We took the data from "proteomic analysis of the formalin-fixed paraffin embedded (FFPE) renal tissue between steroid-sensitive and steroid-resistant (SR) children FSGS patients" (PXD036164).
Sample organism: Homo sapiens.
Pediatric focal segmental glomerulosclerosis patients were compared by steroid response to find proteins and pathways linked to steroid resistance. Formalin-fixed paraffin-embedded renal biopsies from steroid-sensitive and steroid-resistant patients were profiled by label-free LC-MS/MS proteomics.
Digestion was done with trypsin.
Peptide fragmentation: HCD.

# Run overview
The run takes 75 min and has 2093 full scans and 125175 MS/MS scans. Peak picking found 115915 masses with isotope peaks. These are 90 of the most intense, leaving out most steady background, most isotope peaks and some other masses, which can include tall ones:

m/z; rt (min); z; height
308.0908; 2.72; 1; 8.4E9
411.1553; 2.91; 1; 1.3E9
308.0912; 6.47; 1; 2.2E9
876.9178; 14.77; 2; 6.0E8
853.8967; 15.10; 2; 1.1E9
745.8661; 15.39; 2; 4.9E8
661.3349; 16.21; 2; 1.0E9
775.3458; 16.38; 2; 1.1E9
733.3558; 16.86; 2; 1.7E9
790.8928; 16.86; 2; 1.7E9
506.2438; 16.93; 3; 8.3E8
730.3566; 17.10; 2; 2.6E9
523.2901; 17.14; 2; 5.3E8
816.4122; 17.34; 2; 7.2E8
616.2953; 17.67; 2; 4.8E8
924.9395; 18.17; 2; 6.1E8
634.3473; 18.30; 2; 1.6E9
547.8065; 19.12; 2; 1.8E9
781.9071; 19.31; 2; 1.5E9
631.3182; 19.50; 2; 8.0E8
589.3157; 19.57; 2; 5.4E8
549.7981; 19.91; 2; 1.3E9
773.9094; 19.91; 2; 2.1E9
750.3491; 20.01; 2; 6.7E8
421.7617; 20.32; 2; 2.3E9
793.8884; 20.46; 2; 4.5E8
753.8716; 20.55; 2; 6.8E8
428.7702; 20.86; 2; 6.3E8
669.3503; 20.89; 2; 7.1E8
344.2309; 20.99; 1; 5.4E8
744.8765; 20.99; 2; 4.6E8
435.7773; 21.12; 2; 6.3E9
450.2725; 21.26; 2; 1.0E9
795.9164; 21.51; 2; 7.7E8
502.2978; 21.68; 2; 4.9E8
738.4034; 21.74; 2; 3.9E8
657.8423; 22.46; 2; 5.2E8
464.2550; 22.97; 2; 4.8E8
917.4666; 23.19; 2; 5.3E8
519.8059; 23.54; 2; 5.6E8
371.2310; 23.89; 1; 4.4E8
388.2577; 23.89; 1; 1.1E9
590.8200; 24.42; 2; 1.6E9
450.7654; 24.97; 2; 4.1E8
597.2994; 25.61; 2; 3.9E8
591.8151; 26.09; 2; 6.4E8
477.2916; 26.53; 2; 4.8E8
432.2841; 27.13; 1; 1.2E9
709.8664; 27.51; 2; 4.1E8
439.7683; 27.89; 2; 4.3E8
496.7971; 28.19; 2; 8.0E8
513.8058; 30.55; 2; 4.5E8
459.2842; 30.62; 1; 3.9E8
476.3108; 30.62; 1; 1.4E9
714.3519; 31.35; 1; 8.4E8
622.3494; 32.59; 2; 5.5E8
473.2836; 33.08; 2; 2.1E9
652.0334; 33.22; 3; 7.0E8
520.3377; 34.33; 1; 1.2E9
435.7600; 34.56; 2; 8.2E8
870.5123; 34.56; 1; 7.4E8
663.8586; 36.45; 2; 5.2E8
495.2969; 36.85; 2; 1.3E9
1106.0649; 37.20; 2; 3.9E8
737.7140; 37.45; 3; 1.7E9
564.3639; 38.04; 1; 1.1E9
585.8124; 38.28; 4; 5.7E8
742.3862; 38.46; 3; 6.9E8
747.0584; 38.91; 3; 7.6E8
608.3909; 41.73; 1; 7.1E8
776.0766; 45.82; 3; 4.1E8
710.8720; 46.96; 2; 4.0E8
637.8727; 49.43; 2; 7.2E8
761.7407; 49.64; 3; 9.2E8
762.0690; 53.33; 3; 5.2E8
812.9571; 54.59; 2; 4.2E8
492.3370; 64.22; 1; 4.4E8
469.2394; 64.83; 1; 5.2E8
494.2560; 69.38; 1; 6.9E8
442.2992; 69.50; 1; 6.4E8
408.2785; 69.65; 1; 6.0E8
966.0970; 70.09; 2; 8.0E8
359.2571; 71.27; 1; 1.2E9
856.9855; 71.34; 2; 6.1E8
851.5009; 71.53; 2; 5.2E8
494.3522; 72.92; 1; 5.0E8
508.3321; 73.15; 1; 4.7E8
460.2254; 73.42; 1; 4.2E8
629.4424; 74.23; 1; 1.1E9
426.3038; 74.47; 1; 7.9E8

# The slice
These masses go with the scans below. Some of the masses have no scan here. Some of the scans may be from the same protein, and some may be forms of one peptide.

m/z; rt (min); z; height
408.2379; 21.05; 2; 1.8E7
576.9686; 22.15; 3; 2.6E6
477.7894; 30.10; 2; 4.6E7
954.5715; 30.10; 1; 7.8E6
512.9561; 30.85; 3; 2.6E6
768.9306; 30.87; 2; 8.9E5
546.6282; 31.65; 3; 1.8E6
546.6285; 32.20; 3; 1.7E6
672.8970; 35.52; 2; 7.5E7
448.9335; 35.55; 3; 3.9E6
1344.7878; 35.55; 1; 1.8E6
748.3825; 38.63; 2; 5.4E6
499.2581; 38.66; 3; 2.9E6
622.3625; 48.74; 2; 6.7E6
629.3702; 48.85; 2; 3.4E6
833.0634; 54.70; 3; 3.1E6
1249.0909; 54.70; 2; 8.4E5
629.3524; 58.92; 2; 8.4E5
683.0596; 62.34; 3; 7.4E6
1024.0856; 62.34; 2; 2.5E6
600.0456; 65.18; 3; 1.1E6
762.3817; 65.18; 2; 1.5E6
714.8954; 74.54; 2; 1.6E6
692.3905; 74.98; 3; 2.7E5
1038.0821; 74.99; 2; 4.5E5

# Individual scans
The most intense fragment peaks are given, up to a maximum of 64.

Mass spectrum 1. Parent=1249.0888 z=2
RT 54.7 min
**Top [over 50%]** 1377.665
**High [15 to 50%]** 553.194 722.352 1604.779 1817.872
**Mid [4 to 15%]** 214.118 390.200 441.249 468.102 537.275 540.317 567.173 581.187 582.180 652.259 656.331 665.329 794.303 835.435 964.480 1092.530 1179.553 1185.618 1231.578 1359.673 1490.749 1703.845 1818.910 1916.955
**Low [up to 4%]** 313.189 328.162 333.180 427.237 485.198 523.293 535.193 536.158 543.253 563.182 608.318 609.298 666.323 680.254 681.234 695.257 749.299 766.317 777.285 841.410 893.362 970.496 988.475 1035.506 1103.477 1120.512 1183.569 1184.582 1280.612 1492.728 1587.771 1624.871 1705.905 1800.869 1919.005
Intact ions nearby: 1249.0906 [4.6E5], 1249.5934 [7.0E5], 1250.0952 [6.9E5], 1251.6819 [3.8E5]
Sequence: GSDC(triox)GIVNVNIPTSGAEIGGAFGGEK [probable]
Source protein: Alpha-aminoadipic semialdehyde dehydrogenase (ALDH7A1, P49419)
Annotated peaks:
214.118 internal-VN
313.189 internal-VNV
328.162 internal-NVN
333.180 y3
390.200 y4
441.249 internal-NVNI
468.102 b5
537.275 y5
553.194 a6
563.182 b6-H2O
581.187 b6
652.259 a7
665.329 y7
680.254 b7
722.352 y8
777.285 b8-NH3
794.303 b8
835.435 y9
893.362 b9
964.480 y10
1035.506 y11
1092.530 y12
1103.477 b11-NH3
1120.512 b11
1179.553 y13
1280.612 y14
1359.673 y15-H2O
1377.665 y15
1490.749 y16
1587.771 y17-NH3
1604.779 y17
1703.845 y18
1800.869 y19-NH3
1817.872 y19
1916.955 y20

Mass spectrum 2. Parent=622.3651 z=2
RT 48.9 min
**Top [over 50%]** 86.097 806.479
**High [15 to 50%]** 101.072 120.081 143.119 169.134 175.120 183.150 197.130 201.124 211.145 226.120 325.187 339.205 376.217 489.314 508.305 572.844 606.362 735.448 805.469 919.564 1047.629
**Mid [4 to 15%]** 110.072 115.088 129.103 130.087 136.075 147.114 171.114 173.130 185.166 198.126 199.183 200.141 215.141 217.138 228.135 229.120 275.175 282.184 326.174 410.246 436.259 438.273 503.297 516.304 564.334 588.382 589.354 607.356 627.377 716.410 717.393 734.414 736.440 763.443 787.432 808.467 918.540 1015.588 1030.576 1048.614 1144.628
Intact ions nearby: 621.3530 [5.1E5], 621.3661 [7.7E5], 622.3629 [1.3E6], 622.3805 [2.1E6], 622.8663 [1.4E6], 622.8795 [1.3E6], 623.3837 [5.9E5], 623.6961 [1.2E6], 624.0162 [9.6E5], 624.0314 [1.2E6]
Sequence: DLPLAQGIK(me)FQ [probable]
Source protein: Alpha-aminoadipic semialdehyde dehydrogenase (ALDH7A1, P49419)
Annotated peaks:
86.097 imm L/I
101.072 imm Q
120.081 imm F
201.124 a2
229.120 b2
282.184 internal-PLA
326.174 b3
410.246 internal-PLAQ
436.259 y3
508.305 y9 2+
606.362 y5
717.393 y6-NH3
734.414 y6
805.469 y7
808.467 b8
918.540 y8
1015.588 y9

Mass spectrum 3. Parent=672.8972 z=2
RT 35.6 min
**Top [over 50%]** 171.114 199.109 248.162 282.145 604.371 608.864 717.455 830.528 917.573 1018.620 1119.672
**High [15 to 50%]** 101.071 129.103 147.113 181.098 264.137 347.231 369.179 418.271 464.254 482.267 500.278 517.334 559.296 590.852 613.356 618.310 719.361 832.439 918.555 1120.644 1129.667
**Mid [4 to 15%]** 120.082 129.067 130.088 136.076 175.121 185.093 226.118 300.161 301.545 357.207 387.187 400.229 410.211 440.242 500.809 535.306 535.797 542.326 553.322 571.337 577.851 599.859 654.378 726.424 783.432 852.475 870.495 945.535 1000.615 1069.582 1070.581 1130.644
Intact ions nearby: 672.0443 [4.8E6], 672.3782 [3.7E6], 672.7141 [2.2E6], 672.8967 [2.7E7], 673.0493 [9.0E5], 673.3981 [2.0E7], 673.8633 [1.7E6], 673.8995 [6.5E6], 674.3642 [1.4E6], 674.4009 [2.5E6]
Sequence: GAPTTSLISVAVTK [secure]
Source protein: Alpha-aminoadipic semialdehyde dehydrogenase (ALDH7A1, P49419)
Annotated peaks:
101.071 a2
129.067 b2
129.103 y1-H2O
130.088 y1-NH3
147.113 y1
171.114 internal-VA
181.098 internal-PT-H2O
199.109 internal-PT
226.118 b3
248.162 y2
347.231 y3
387.187 internal-PTTS
410.211 b5-H2O
418.271 y4
500.278 internal-PTTSL
500.809 y10-H2O 2+
517.334 y5
599.859 y12-H2O 2+
604.371 y6
608.864 y12 2+
717.455 y7
917.573 y9
1000.615 y10-H2O
1018.620 y10
1119.672 y11
Further peaks fit a co-eluting peptide: RPLM(ox)VLGSQALLTPTSADK/3 at m/z 672.04, with b5 613.356, y6 618.310, y7 719.361, b8 870.495, y9 945.535, b10 1069.582

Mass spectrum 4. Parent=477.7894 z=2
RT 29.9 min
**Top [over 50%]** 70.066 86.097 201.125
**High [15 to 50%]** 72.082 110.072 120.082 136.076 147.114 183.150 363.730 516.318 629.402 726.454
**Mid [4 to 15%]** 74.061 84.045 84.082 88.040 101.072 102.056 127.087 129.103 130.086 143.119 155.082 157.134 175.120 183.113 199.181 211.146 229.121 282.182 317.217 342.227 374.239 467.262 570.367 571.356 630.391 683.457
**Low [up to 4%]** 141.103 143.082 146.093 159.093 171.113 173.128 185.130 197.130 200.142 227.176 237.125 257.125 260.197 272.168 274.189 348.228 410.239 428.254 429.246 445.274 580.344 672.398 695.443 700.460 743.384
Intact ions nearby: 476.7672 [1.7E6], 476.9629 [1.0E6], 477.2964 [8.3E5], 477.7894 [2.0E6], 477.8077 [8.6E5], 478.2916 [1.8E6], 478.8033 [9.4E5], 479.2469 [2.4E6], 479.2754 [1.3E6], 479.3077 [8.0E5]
Compared with scan 2, the neutral mass is about 289.15 Da lighter. Recurring here: scan 2's b2. Moved by the same mass: that scan's y5 to 317.217 (y3 here), y6 to 445.274 (y4 here), y7 to 516.318 (y5 here), y8 to 629.402 (y6 here), y9 to 726.454 (y7 here).
Sequence: DLPLAQGIK [secure]
Source protein: Alpha-aminoadipic semialdehyde dehydrogenase (ALDH7A1, P49419)
Annotated peaks:
70.066 imm P
84.045 imm Q-NH3
84.082 imm K-NH3
86.097 imm L/I
88.040 a1
101.072 imm Q
129.103 y1-H2O
130.086 y1-NH3
143.119 internal-GI-CO
147.114 y1
157.134 internal-LA-CO
171.113 internal-GI
183.150 internal-LP-CO
185.130 internal-LA
201.125 a2
211.146 internal-LP
229.121 b2
257.125 internal-AQG
260.197 y2
282.182 internal-PLA
317.217 y3
363.730 y7 2+
410.239 internal-PLAQ
428.254 y4-NH3
445.274 y4
467.262 internal-PLAQG
516.318 y5
580.344 internal-PLAQGI
629.402 y6
726.454 y7

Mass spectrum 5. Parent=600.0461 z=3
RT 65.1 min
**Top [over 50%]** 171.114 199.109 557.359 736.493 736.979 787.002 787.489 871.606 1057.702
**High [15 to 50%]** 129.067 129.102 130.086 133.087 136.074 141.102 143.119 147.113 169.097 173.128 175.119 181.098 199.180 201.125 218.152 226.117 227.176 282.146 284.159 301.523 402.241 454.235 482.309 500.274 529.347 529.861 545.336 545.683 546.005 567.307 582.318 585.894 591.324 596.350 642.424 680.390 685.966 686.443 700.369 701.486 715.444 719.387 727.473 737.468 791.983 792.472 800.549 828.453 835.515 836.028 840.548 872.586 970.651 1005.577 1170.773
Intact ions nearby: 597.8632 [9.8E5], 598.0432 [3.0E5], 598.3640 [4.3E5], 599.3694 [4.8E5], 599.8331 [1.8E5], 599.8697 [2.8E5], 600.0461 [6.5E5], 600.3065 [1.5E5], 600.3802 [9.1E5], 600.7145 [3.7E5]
Compared with scan 3, this peptide measures about 453.34 Da heavier. Recurring here: scan 3's b2, b3 and y1. Shifted by that mass: scan 3's y2 to 701.486 (y6 here), y3 to 800.549 (y7 here), y4 to 871.606 (y8 here), y5 to 970.651 (y9 here), y6 to 1057.702 (y10 here).
Sequence: GAPTTSLISVAVTK(me2)IIAK [probable]
Source protein: Alpha-aminoadipic semialdehyde dehydrogenase (ALDH7A1, P49419)
Annotated peaks:
129.067 b2
129.102 y1-H2O
130.086 y1-NH3
147.113 y1
201.125 y2-NH3
218.152 y2
226.117 b3
500.274 internal-PTTSL
529.347 y10 2+
585.894 y11 2+
685.966 y13 2+
701.486 y6
727.473 y14-H2O 2+
787.002 y15 2+
800.549 y7
828.453 b9
835.515 y16 2+
871.606 y8
970.651 y9
1057.702 y10
1170.773 y11

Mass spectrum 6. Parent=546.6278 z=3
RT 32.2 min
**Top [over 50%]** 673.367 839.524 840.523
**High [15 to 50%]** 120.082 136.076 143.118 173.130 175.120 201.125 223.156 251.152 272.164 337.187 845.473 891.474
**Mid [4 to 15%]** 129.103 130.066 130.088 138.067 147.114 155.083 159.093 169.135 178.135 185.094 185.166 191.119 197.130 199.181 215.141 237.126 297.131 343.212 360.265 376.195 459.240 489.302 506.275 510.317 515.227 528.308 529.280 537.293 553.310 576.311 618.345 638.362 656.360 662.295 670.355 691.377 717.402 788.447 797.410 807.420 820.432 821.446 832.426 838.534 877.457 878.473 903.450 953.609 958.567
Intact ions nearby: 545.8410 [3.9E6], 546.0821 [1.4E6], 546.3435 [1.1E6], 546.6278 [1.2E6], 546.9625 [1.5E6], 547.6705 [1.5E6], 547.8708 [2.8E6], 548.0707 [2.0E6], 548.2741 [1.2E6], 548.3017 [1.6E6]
Sequence: QAVSM(ox)FLGAVEEAK(me)K [favoured]; else QAVSM(ox)FLGAVEE(me)AKK [outside chance]
Source protein: Alpha-aminoadipic semialdehyde dehydrogenase (ALDH7A1, P49419)
Annotated peaks (top candidate):
120.082 imm F
129.103 y1-H2O
130.088 y1-NH3
147.114 y1
360.265 y3
489.302 y4
515.227 b5-H2O
553.310 y10 2+
618.345 y5
662.295 b6-H2O
670.355 y12 2+
717.402 y6
788.447 y7
845.473 y8
903.450 b9-H2O
958.567 y9

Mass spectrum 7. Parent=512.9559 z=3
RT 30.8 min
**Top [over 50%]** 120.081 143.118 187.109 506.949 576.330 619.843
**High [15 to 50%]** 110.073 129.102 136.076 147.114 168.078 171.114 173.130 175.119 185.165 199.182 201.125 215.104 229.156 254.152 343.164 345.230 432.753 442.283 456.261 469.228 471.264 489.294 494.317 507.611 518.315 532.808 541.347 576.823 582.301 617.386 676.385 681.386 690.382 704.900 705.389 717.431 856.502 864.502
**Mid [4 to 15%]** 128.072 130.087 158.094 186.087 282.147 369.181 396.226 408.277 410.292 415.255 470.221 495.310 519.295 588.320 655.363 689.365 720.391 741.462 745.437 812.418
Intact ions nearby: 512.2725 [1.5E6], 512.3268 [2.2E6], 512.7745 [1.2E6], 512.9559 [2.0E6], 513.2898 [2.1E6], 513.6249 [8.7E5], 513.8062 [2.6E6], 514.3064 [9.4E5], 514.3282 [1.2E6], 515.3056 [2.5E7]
Sequence: QGLSSSIFTK(me2)DLGR [probable]
Source protein: Alpha-aminoadipic semialdehyde dehydrogenase (ALDH7A1, P49419)
Annotated peaks:
120.081 imm F
143.118 internal-GL-CO
158.094 a2
168.078 b2-H2O
171.114 internal-GL
173.130 internal-LS-CO
175.119 y1
186.087 b2
201.125 internal-LS
282.147 b3-NH3
345.230 y3
369.181 b4-NH3
432.753 y7 2+
489.294 y8 2+
506.949 precursor-H2O 3+
532.808 y9 2+
576.330 y10 2+
619.843 y11 2+
676.385 y12 2+
704.900 y13 2+
717.431 y6
864.502 y7

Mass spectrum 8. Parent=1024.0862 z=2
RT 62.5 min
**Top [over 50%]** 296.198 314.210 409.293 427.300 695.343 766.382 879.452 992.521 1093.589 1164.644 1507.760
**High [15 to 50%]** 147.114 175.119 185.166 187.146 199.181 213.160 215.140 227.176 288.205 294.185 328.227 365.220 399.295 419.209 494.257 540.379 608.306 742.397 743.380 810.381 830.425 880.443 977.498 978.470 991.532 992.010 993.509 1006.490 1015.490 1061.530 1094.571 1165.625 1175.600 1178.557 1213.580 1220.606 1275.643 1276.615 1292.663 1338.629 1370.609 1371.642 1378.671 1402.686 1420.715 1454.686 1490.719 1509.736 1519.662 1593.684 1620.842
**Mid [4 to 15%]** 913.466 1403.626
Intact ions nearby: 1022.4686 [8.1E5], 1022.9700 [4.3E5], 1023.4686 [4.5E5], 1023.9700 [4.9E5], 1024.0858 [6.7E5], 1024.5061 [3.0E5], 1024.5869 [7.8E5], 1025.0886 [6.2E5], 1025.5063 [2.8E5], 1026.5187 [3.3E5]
Sequence: LVTLISQQATLLASNEAFK [secure]
Source protein: B-cell receptor-associated protein 31 (BCAP31, P51572)
Annotated peaks:
147.114 y1
185.166 a2
187.146 internal-TL-CO
199.181 internal-LI-CO
213.160 b2
215.140 internal-TL
227.176 internal-LI
294.185 y2
296.198 b3-H2O
314.210 b3
328.227 internal-TLI
365.220 y3
399.295 a4
427.300 b4
494.257 y4
540.379 b5
608.306 y5
695.343 y6
766.382 y7
879.452 y8
1093.589 y10
1164.644 y11
1275.643 y12-NH3
1292.663 y12
1420.715 y13
1507.760 y14
1620.842 y15

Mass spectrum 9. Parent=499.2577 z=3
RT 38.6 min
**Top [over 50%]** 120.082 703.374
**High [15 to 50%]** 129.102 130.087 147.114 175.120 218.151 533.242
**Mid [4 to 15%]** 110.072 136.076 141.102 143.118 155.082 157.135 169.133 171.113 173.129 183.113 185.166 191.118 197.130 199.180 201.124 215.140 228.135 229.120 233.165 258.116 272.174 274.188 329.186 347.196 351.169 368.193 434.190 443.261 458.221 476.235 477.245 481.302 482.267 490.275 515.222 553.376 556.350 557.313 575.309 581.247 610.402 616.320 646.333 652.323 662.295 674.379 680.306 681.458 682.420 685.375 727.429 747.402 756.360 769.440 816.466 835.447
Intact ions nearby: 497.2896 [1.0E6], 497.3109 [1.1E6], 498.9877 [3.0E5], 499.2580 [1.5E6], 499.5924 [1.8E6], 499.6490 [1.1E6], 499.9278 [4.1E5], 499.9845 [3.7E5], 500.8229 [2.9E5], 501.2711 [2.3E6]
Sequence: QAVSM(ox)FLGAVEEAK [secure]
Source protein: Alpha-aminoadipic semialdehyde dehydrogenase (ALDH7A1, P49419)
Annotated peaks:
120.082 imm F
129.102 y1-H2O
130.087 y1-NH3
143.118 internal-AV-CO
147.114 y1
171.113 internal-AV
201.124 y2-NH3
218.151 y2
228.135 internal-GAV
229.120 internal-VE
329.186 y3-H2O
347.196 y3
368.193 b4-H2O
458.221 y4-H2O
476.235 y4
482.267 y9 2+
515.222 b5-H2O
533.242 b5
575.309 y5
646.333 y6
662.295 b6-H2O
680.306 b6
703.374 y7
816.466 y8

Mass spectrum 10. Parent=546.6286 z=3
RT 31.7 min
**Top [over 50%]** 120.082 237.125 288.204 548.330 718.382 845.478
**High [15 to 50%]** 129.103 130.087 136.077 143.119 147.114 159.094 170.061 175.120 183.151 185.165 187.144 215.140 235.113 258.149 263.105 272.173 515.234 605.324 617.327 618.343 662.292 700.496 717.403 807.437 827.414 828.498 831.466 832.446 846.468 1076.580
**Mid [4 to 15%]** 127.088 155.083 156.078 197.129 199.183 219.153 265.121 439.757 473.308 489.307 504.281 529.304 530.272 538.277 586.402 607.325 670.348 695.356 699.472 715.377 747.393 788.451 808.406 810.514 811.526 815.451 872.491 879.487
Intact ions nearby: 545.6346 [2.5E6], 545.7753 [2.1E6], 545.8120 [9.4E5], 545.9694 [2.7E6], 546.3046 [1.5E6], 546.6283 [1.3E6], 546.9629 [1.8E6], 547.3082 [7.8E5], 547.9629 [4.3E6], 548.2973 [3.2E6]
Against scan 9, this peptide measures about 142.11 Da heavier. The peaks in common include scan 9's y1. Moved by the same mass: scan 9's y3 to 489.307 (y4 here), y4 to 618.343 (y5 here), y6 to 788.451 (y7 here), y7 to 845.478 (y8 here).
Sequence: QAVSM(ox)FLGAVEEAK(me)K [favoured]; else QAVSM(ox)FLGAVEE(me)AKK [outside chance]
Source protein: Alpha-aminoadipic semialdehyde dehydrogenase (ALDH7A1, P49419)
Annotated peaks (top candidate):
120.082 imm F
129.103 y1-H2O
130.087 y1-NH3
147.114 y1
489.307 y4
515.234 b5-H2O
618.343 y5
662.292 b6-H2O
670.348 y12 2+
717.403 y6
788.451 y7
845.478 y8

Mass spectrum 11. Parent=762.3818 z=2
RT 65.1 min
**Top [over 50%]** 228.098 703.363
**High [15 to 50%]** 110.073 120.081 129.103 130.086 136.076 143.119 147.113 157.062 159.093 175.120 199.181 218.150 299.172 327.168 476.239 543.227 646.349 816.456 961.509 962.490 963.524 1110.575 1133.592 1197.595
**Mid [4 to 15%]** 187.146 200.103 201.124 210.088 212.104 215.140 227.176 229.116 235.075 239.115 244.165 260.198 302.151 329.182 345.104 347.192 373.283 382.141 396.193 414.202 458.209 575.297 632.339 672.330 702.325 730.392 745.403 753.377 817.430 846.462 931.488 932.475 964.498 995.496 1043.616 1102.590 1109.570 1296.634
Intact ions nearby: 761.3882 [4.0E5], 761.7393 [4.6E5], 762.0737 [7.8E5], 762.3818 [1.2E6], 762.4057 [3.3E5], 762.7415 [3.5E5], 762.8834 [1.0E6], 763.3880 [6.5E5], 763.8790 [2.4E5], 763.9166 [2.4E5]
Compared with scan 9, the neutral mass is about 28.00 Da heavier. Shared peaks include scan 9's y1, y2, y3, y4, y5, y7 and y8.
Sequence: (fo)-QAVSM(ox)FLGAVEEAK [probable]
Source protein: Alpha-aminoadipic semialdehyde dehydrogenase (ALDH7A1, P49419)
Annotated peaks:
120.081 imm F
129.103 y1-H2O
130.086 y1-NH3
147.113 y1
157.062 b1
200.103 a2
201.124 y2-NH3
210.088 b2-H2O
218.150 y2
228.098 b2
235.075 internal-SM(ox)
299.172 a3
327.168 b3
329.182 y3-H2O
347.192 y3
396.193 b4-H2O
414.202 b4
476.239 y4
543.227 b5-H2O
575.297 y5
646.349 y6
703.363 y7
753.377 precursor-H2O 2+
816.456 y8
963.524 y9
1110.575 y10
1133.592 y11-CH4SO
1197.595 y11
1296.634 y12

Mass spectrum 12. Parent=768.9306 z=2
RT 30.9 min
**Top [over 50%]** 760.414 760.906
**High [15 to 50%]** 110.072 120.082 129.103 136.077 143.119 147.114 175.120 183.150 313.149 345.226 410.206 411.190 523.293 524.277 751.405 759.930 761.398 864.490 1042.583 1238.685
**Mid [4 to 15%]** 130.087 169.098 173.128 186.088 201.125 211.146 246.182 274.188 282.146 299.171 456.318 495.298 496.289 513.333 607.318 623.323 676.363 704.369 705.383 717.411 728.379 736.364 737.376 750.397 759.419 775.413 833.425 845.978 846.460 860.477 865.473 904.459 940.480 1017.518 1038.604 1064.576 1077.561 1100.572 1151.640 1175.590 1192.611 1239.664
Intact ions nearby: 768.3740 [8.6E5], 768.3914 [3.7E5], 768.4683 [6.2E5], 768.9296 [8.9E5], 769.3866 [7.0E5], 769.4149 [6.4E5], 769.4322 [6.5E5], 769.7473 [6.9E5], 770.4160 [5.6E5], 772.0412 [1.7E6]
The same neutral mass as scan 7, in a different charge state and at about the same time. The peaks in common include scan 7's b2, y1, y3 and y7.
Sequence: QGLSSSIFTK(me2)DLGR [probable]
Source protein: Alpha-aminoadipic semialdehyde dehydrogenase (ALDH7A1, P49419)
Annotated peaks:
120.082 imm F
175.120 y1
186.088 b2
282.146 b3-NH3
299.171 b3
345.226 y3
717.411 y6
759.930 precursor-H2O 2+
760.414 precursor-NH3 2+
864.490 y7
1151.640 y10
1175.590 b11-NH3
1192.611 b11
1238.685 y11

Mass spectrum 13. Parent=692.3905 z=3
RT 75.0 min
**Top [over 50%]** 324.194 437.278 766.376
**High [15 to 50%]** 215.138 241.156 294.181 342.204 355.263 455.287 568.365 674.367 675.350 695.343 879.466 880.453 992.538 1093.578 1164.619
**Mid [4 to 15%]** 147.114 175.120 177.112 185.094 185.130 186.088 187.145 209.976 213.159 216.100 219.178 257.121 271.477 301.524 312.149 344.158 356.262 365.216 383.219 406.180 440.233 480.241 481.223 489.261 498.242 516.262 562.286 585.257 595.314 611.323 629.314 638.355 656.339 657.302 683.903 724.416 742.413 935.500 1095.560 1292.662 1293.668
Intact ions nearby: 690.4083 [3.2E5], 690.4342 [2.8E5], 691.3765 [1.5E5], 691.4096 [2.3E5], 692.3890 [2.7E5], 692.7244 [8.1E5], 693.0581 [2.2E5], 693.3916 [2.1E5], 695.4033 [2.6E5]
Against scan 8, the neutral mass is about 27.99 Da heavier. Shared peaks include that scan's y2, y3, y6, y7, y8, y10, y11 and y12. Moved by the same mass: scan 8's b2 to 241.156, b3 to 342.204, b4 to 455.287, b5 to 568.365.
Sequence: (fo)-LVTLISQQATLLASNEAFK [probable]
Source protein: B-cell receptor-associated protein 31 (BCAP31, P51572)
Annotated peaks:
147.114 y1
185.130 internal-LA
187.145 internal-TL-CO
213.159 a2
215.138 internal-TL
216.100 internal-SQ
241.156 b2
294.181 y2
324.194 b3-H2O
342.204 b3
344.158 internal-SQQ
365.216 y3
437.278 b4-H2O
440.233 y8 2+
455.287 b4
568.365 b5
695.343 y6
766.376 y7
879.466 y8
992.538 y9
1093.578 y10
1164.619 y11
1292.662 y12
1293.668 y12 iso1

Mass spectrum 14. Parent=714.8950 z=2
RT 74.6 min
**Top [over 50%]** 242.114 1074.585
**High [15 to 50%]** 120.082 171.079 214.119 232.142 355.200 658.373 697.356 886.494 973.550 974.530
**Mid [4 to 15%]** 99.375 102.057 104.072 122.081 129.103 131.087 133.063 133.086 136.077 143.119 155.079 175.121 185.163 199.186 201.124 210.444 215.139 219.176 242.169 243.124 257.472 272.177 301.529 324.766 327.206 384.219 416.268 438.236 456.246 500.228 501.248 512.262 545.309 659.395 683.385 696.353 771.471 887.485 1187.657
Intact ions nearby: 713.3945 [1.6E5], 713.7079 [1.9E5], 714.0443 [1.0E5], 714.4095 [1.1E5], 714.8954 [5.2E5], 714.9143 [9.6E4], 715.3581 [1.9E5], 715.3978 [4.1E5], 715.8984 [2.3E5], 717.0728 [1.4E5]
Sequence: (fo)-AAAITSDILEALGR [probable]
Source protein: Periostin (POSTN, Q15063)
Annotated peaks:
102.057 imm E
171.079 b2
175.121 y1
214.119 a3
215.139 internal-IT
232.142 y2
242.114 b3
327.206 a4
355.200 b4
416.268 y4
438.236 b5-H2O
456.246 b5
545.309 y5
771.471 y7
886.494 y8
973.550 y9
1074.585 y10
1187.657 y11

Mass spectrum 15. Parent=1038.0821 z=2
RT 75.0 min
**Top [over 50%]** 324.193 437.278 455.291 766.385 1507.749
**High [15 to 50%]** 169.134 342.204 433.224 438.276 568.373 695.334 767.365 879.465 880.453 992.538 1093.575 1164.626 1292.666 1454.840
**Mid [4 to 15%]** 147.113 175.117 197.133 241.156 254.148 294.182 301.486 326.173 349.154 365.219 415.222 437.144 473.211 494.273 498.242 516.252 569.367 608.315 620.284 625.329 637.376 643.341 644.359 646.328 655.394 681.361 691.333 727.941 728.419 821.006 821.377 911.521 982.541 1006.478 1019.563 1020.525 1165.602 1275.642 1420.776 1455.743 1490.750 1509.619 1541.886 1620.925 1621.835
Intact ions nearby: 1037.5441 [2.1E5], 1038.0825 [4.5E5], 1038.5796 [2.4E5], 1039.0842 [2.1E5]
The same neutral mass as scan 13, in a different charge state and at about the same time. Shared peaks include scan 13's y3, y6, y7, y8, y9, y10, y11 and y12.
Sequence: (fo)-LVTLISQQATLLASNEAFK [probable]
Source protein: B-cell receptor-associated protein 31 (BCAP31, P51572)
Annotated peaks:
147.113 y1
241.156 b2
294.182 y2
324.193 b3-H2O
342.204 b3
365.219 y3
437.278 b4-H2O
455.291 b4
568.373 b5
608.315 y5
655.394 b6
695.334 y6
766.385 y7
879.465 y8
911.521 b8
982.541 b9
992.538 y9
1093.575 y10
1164.626 y11
1275.642 y12-NH3
1292.666 y12
1490.750 y14-NH3
1507.749 y14

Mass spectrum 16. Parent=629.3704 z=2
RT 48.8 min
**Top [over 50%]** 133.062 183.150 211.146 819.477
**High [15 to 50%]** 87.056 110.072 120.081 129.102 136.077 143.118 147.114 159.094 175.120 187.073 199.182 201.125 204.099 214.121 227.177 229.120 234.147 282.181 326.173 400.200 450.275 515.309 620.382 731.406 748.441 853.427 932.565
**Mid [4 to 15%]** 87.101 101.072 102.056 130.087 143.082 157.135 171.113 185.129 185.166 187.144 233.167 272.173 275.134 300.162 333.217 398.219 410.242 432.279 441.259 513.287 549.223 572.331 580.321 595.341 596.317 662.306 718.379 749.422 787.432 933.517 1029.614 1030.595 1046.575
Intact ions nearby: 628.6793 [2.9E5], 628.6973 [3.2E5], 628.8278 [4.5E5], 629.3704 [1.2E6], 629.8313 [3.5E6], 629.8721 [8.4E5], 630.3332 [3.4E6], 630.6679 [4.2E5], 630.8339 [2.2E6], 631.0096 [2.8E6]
Relative to scan 2, this peptide measures about 14.01 Da heavier. The peaks in common include that scan's b2 and b3. Shifted by that mass: scan 2's y3 to 450.275, y5 to 620.382, y6 to 748.441, y7 to 819.477, y8 to 932.565.
Sequence: DLPLAQGIK(me2)FQ [probable]
Source protein: Alpha-aminoadipic semialdehyde dehydrogenase (ALDH7A1, P49419)
Annotated peaks:
101.072 imm Q
120.081 imm F
201.125 a2
229.120 b2
282.181 internal-PLA
326.173 b3
410.242 y7 2+
450.275 y3
515.309 y9 2+
620.382 y5
731.406 y6-NH3
748.441 y6
819.477 y7
932.565 y8
1029.614 y9

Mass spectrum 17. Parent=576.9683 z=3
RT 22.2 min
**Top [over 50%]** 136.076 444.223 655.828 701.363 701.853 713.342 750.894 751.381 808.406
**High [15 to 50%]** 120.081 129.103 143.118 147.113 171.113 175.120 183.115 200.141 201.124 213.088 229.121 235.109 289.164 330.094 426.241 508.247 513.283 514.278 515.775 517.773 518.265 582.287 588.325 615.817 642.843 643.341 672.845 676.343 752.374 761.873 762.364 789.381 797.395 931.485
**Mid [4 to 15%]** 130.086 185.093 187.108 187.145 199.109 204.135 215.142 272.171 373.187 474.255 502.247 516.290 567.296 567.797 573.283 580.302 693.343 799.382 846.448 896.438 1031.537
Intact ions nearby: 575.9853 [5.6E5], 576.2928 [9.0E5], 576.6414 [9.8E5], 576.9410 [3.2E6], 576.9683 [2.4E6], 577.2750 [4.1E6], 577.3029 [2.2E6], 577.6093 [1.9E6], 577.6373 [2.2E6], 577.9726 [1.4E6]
Sequence: LDVGNAEVK(me)LEEENR [probable]
Source protein: B-cell receptor-associated protein 31 (BCAP31, P51572)
Annotated peaks:
175.120 y1
201.124 a2
229.121 b2
289.164 y2
515.775 y8 2+
580.302 y9 2+
615.817 y10 2+
672.845 y11 2+
701.363 y12 2+
750.894 y13 2+
789.381 y6
799.382 y14-H2O 2+
808.406 y14 2+
931.485 y7

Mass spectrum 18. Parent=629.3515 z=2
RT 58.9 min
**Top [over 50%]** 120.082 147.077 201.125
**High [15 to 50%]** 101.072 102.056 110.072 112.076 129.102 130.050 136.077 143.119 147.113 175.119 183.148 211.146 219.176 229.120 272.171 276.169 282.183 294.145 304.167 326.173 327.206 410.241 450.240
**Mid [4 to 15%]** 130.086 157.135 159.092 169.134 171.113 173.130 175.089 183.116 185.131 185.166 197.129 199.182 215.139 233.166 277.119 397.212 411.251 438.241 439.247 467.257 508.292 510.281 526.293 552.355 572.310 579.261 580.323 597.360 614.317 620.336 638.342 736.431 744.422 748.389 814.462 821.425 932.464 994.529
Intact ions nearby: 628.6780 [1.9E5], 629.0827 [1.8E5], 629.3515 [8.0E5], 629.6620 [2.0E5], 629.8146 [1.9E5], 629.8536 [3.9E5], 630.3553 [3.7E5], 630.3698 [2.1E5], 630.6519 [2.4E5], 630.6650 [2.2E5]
Relative to scan 2, the neutral mass is about 13.97 Da heavier. The peaks in common include that scan's b2 and b3. Moved by the same mass: scan 2's y3 to 450.240, y5 to 620.336, y6 to 748.389.
Sequence: DLPLAQGIK(fo)FQ [probable]
Source protein: Alpha-aminoadipic semialdehyde dehydrogenase (ALDH7A1, P49419)
Annotated peaks:
101.072 imm Q
120.082 imm F
130.050 y1-NH3
147.077 y1
201.125 a2
229.120 b2
277.119 y2-NH3
282.183 internal-PLA
294.145 y2
326.173 b3
327.206 internal-GIK(fo)
410.241 internal-PLAQ
439.247 b4
450.240 y3
620.336 y5
638.342 b6
748.389 y6

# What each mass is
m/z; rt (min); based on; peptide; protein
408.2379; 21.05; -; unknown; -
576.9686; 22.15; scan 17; LDVGNAEVK(me)LEEENR; BCAP31
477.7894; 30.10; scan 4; DLPLAQGIK; ALDH7A1
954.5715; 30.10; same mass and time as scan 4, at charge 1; DLPLAQGIK; ALDH7A1
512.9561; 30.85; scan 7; QGLSSSIFTK(me2)DLGR; ALDH7A1
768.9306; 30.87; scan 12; QGLSSSIFTK(me2)DLGR; ALDH7A1
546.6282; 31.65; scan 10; QAVSM(ox)FLGAVEEAK(me)K (site uncertain); ALDH7A1
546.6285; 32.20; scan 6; QAVSM(ox)FLGAVEEAK(me)K (site uncertain); ALDH7A1
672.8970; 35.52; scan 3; GAPTTSLISVAVTK; ALDH7A1
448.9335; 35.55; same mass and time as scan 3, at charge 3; GAPTTSLISVAVTK; ALDH7A1
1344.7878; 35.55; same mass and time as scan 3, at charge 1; GAPTTSLISVAVTK; ALDH7A1
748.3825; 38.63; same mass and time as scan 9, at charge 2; QAVSM(ox)FLGAVEEAK; ALDH7A1
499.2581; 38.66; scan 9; QAVSM(ox)FLGAVEEAK; ALDH7A1
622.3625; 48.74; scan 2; DLPLAQGIK(me)FQ; ALDH7A1
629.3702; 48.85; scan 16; DLPLAQGIK(me2)FQ; ALDH7A1
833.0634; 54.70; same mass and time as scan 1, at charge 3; GSDC(triox)GIVNVNIPTSGAEIGGAFGGEK; ALDH7A1
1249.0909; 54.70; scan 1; GSDC(triox)GIVNVNIPTSGAEIGGAFGGEK; ALDH7A1
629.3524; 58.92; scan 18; DLPLAQGIK(fo)FQ; ALDH7A1
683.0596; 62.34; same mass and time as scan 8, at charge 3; LVTLISQQATLLASNEAFK; BCAP31
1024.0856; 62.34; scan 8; LVTLISQQATLLASNEAFK; BCAP31
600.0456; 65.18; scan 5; GAPTTSLISVAVTK(me2)IIAK; ALDH7A1
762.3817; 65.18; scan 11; (fo)-QAVSM(ox)FLGAVEEAK; ALDH7A1
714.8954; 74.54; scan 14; (fo)-AAAITSDILEALGR; POSTN
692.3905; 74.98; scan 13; (fo)-LVTLISQQATLLASNEAFK; BCAP31
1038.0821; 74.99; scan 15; (fo)-LVTLISQQATLLASNEAFK; BCAP31

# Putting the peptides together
- Scans 1, 2, 3, 4, 5, 6, 7, 9, 10, 11, 12, 16 and 18: 8 peptides of Alpha-aminoadipic semialdehyde dehydrogenase (ALDH7A1, P49419). These scans cover residues 219-236, 376-390, 453-466, 475-500 and 529-539 of its 539 residues.
- Scans 8, 13, 15 and 17: 2 peptides of B-cell receptor-associated protein 31 (BCAP31, P51572). These scans cover residues 119-137 and 168-182 of its 246 residues.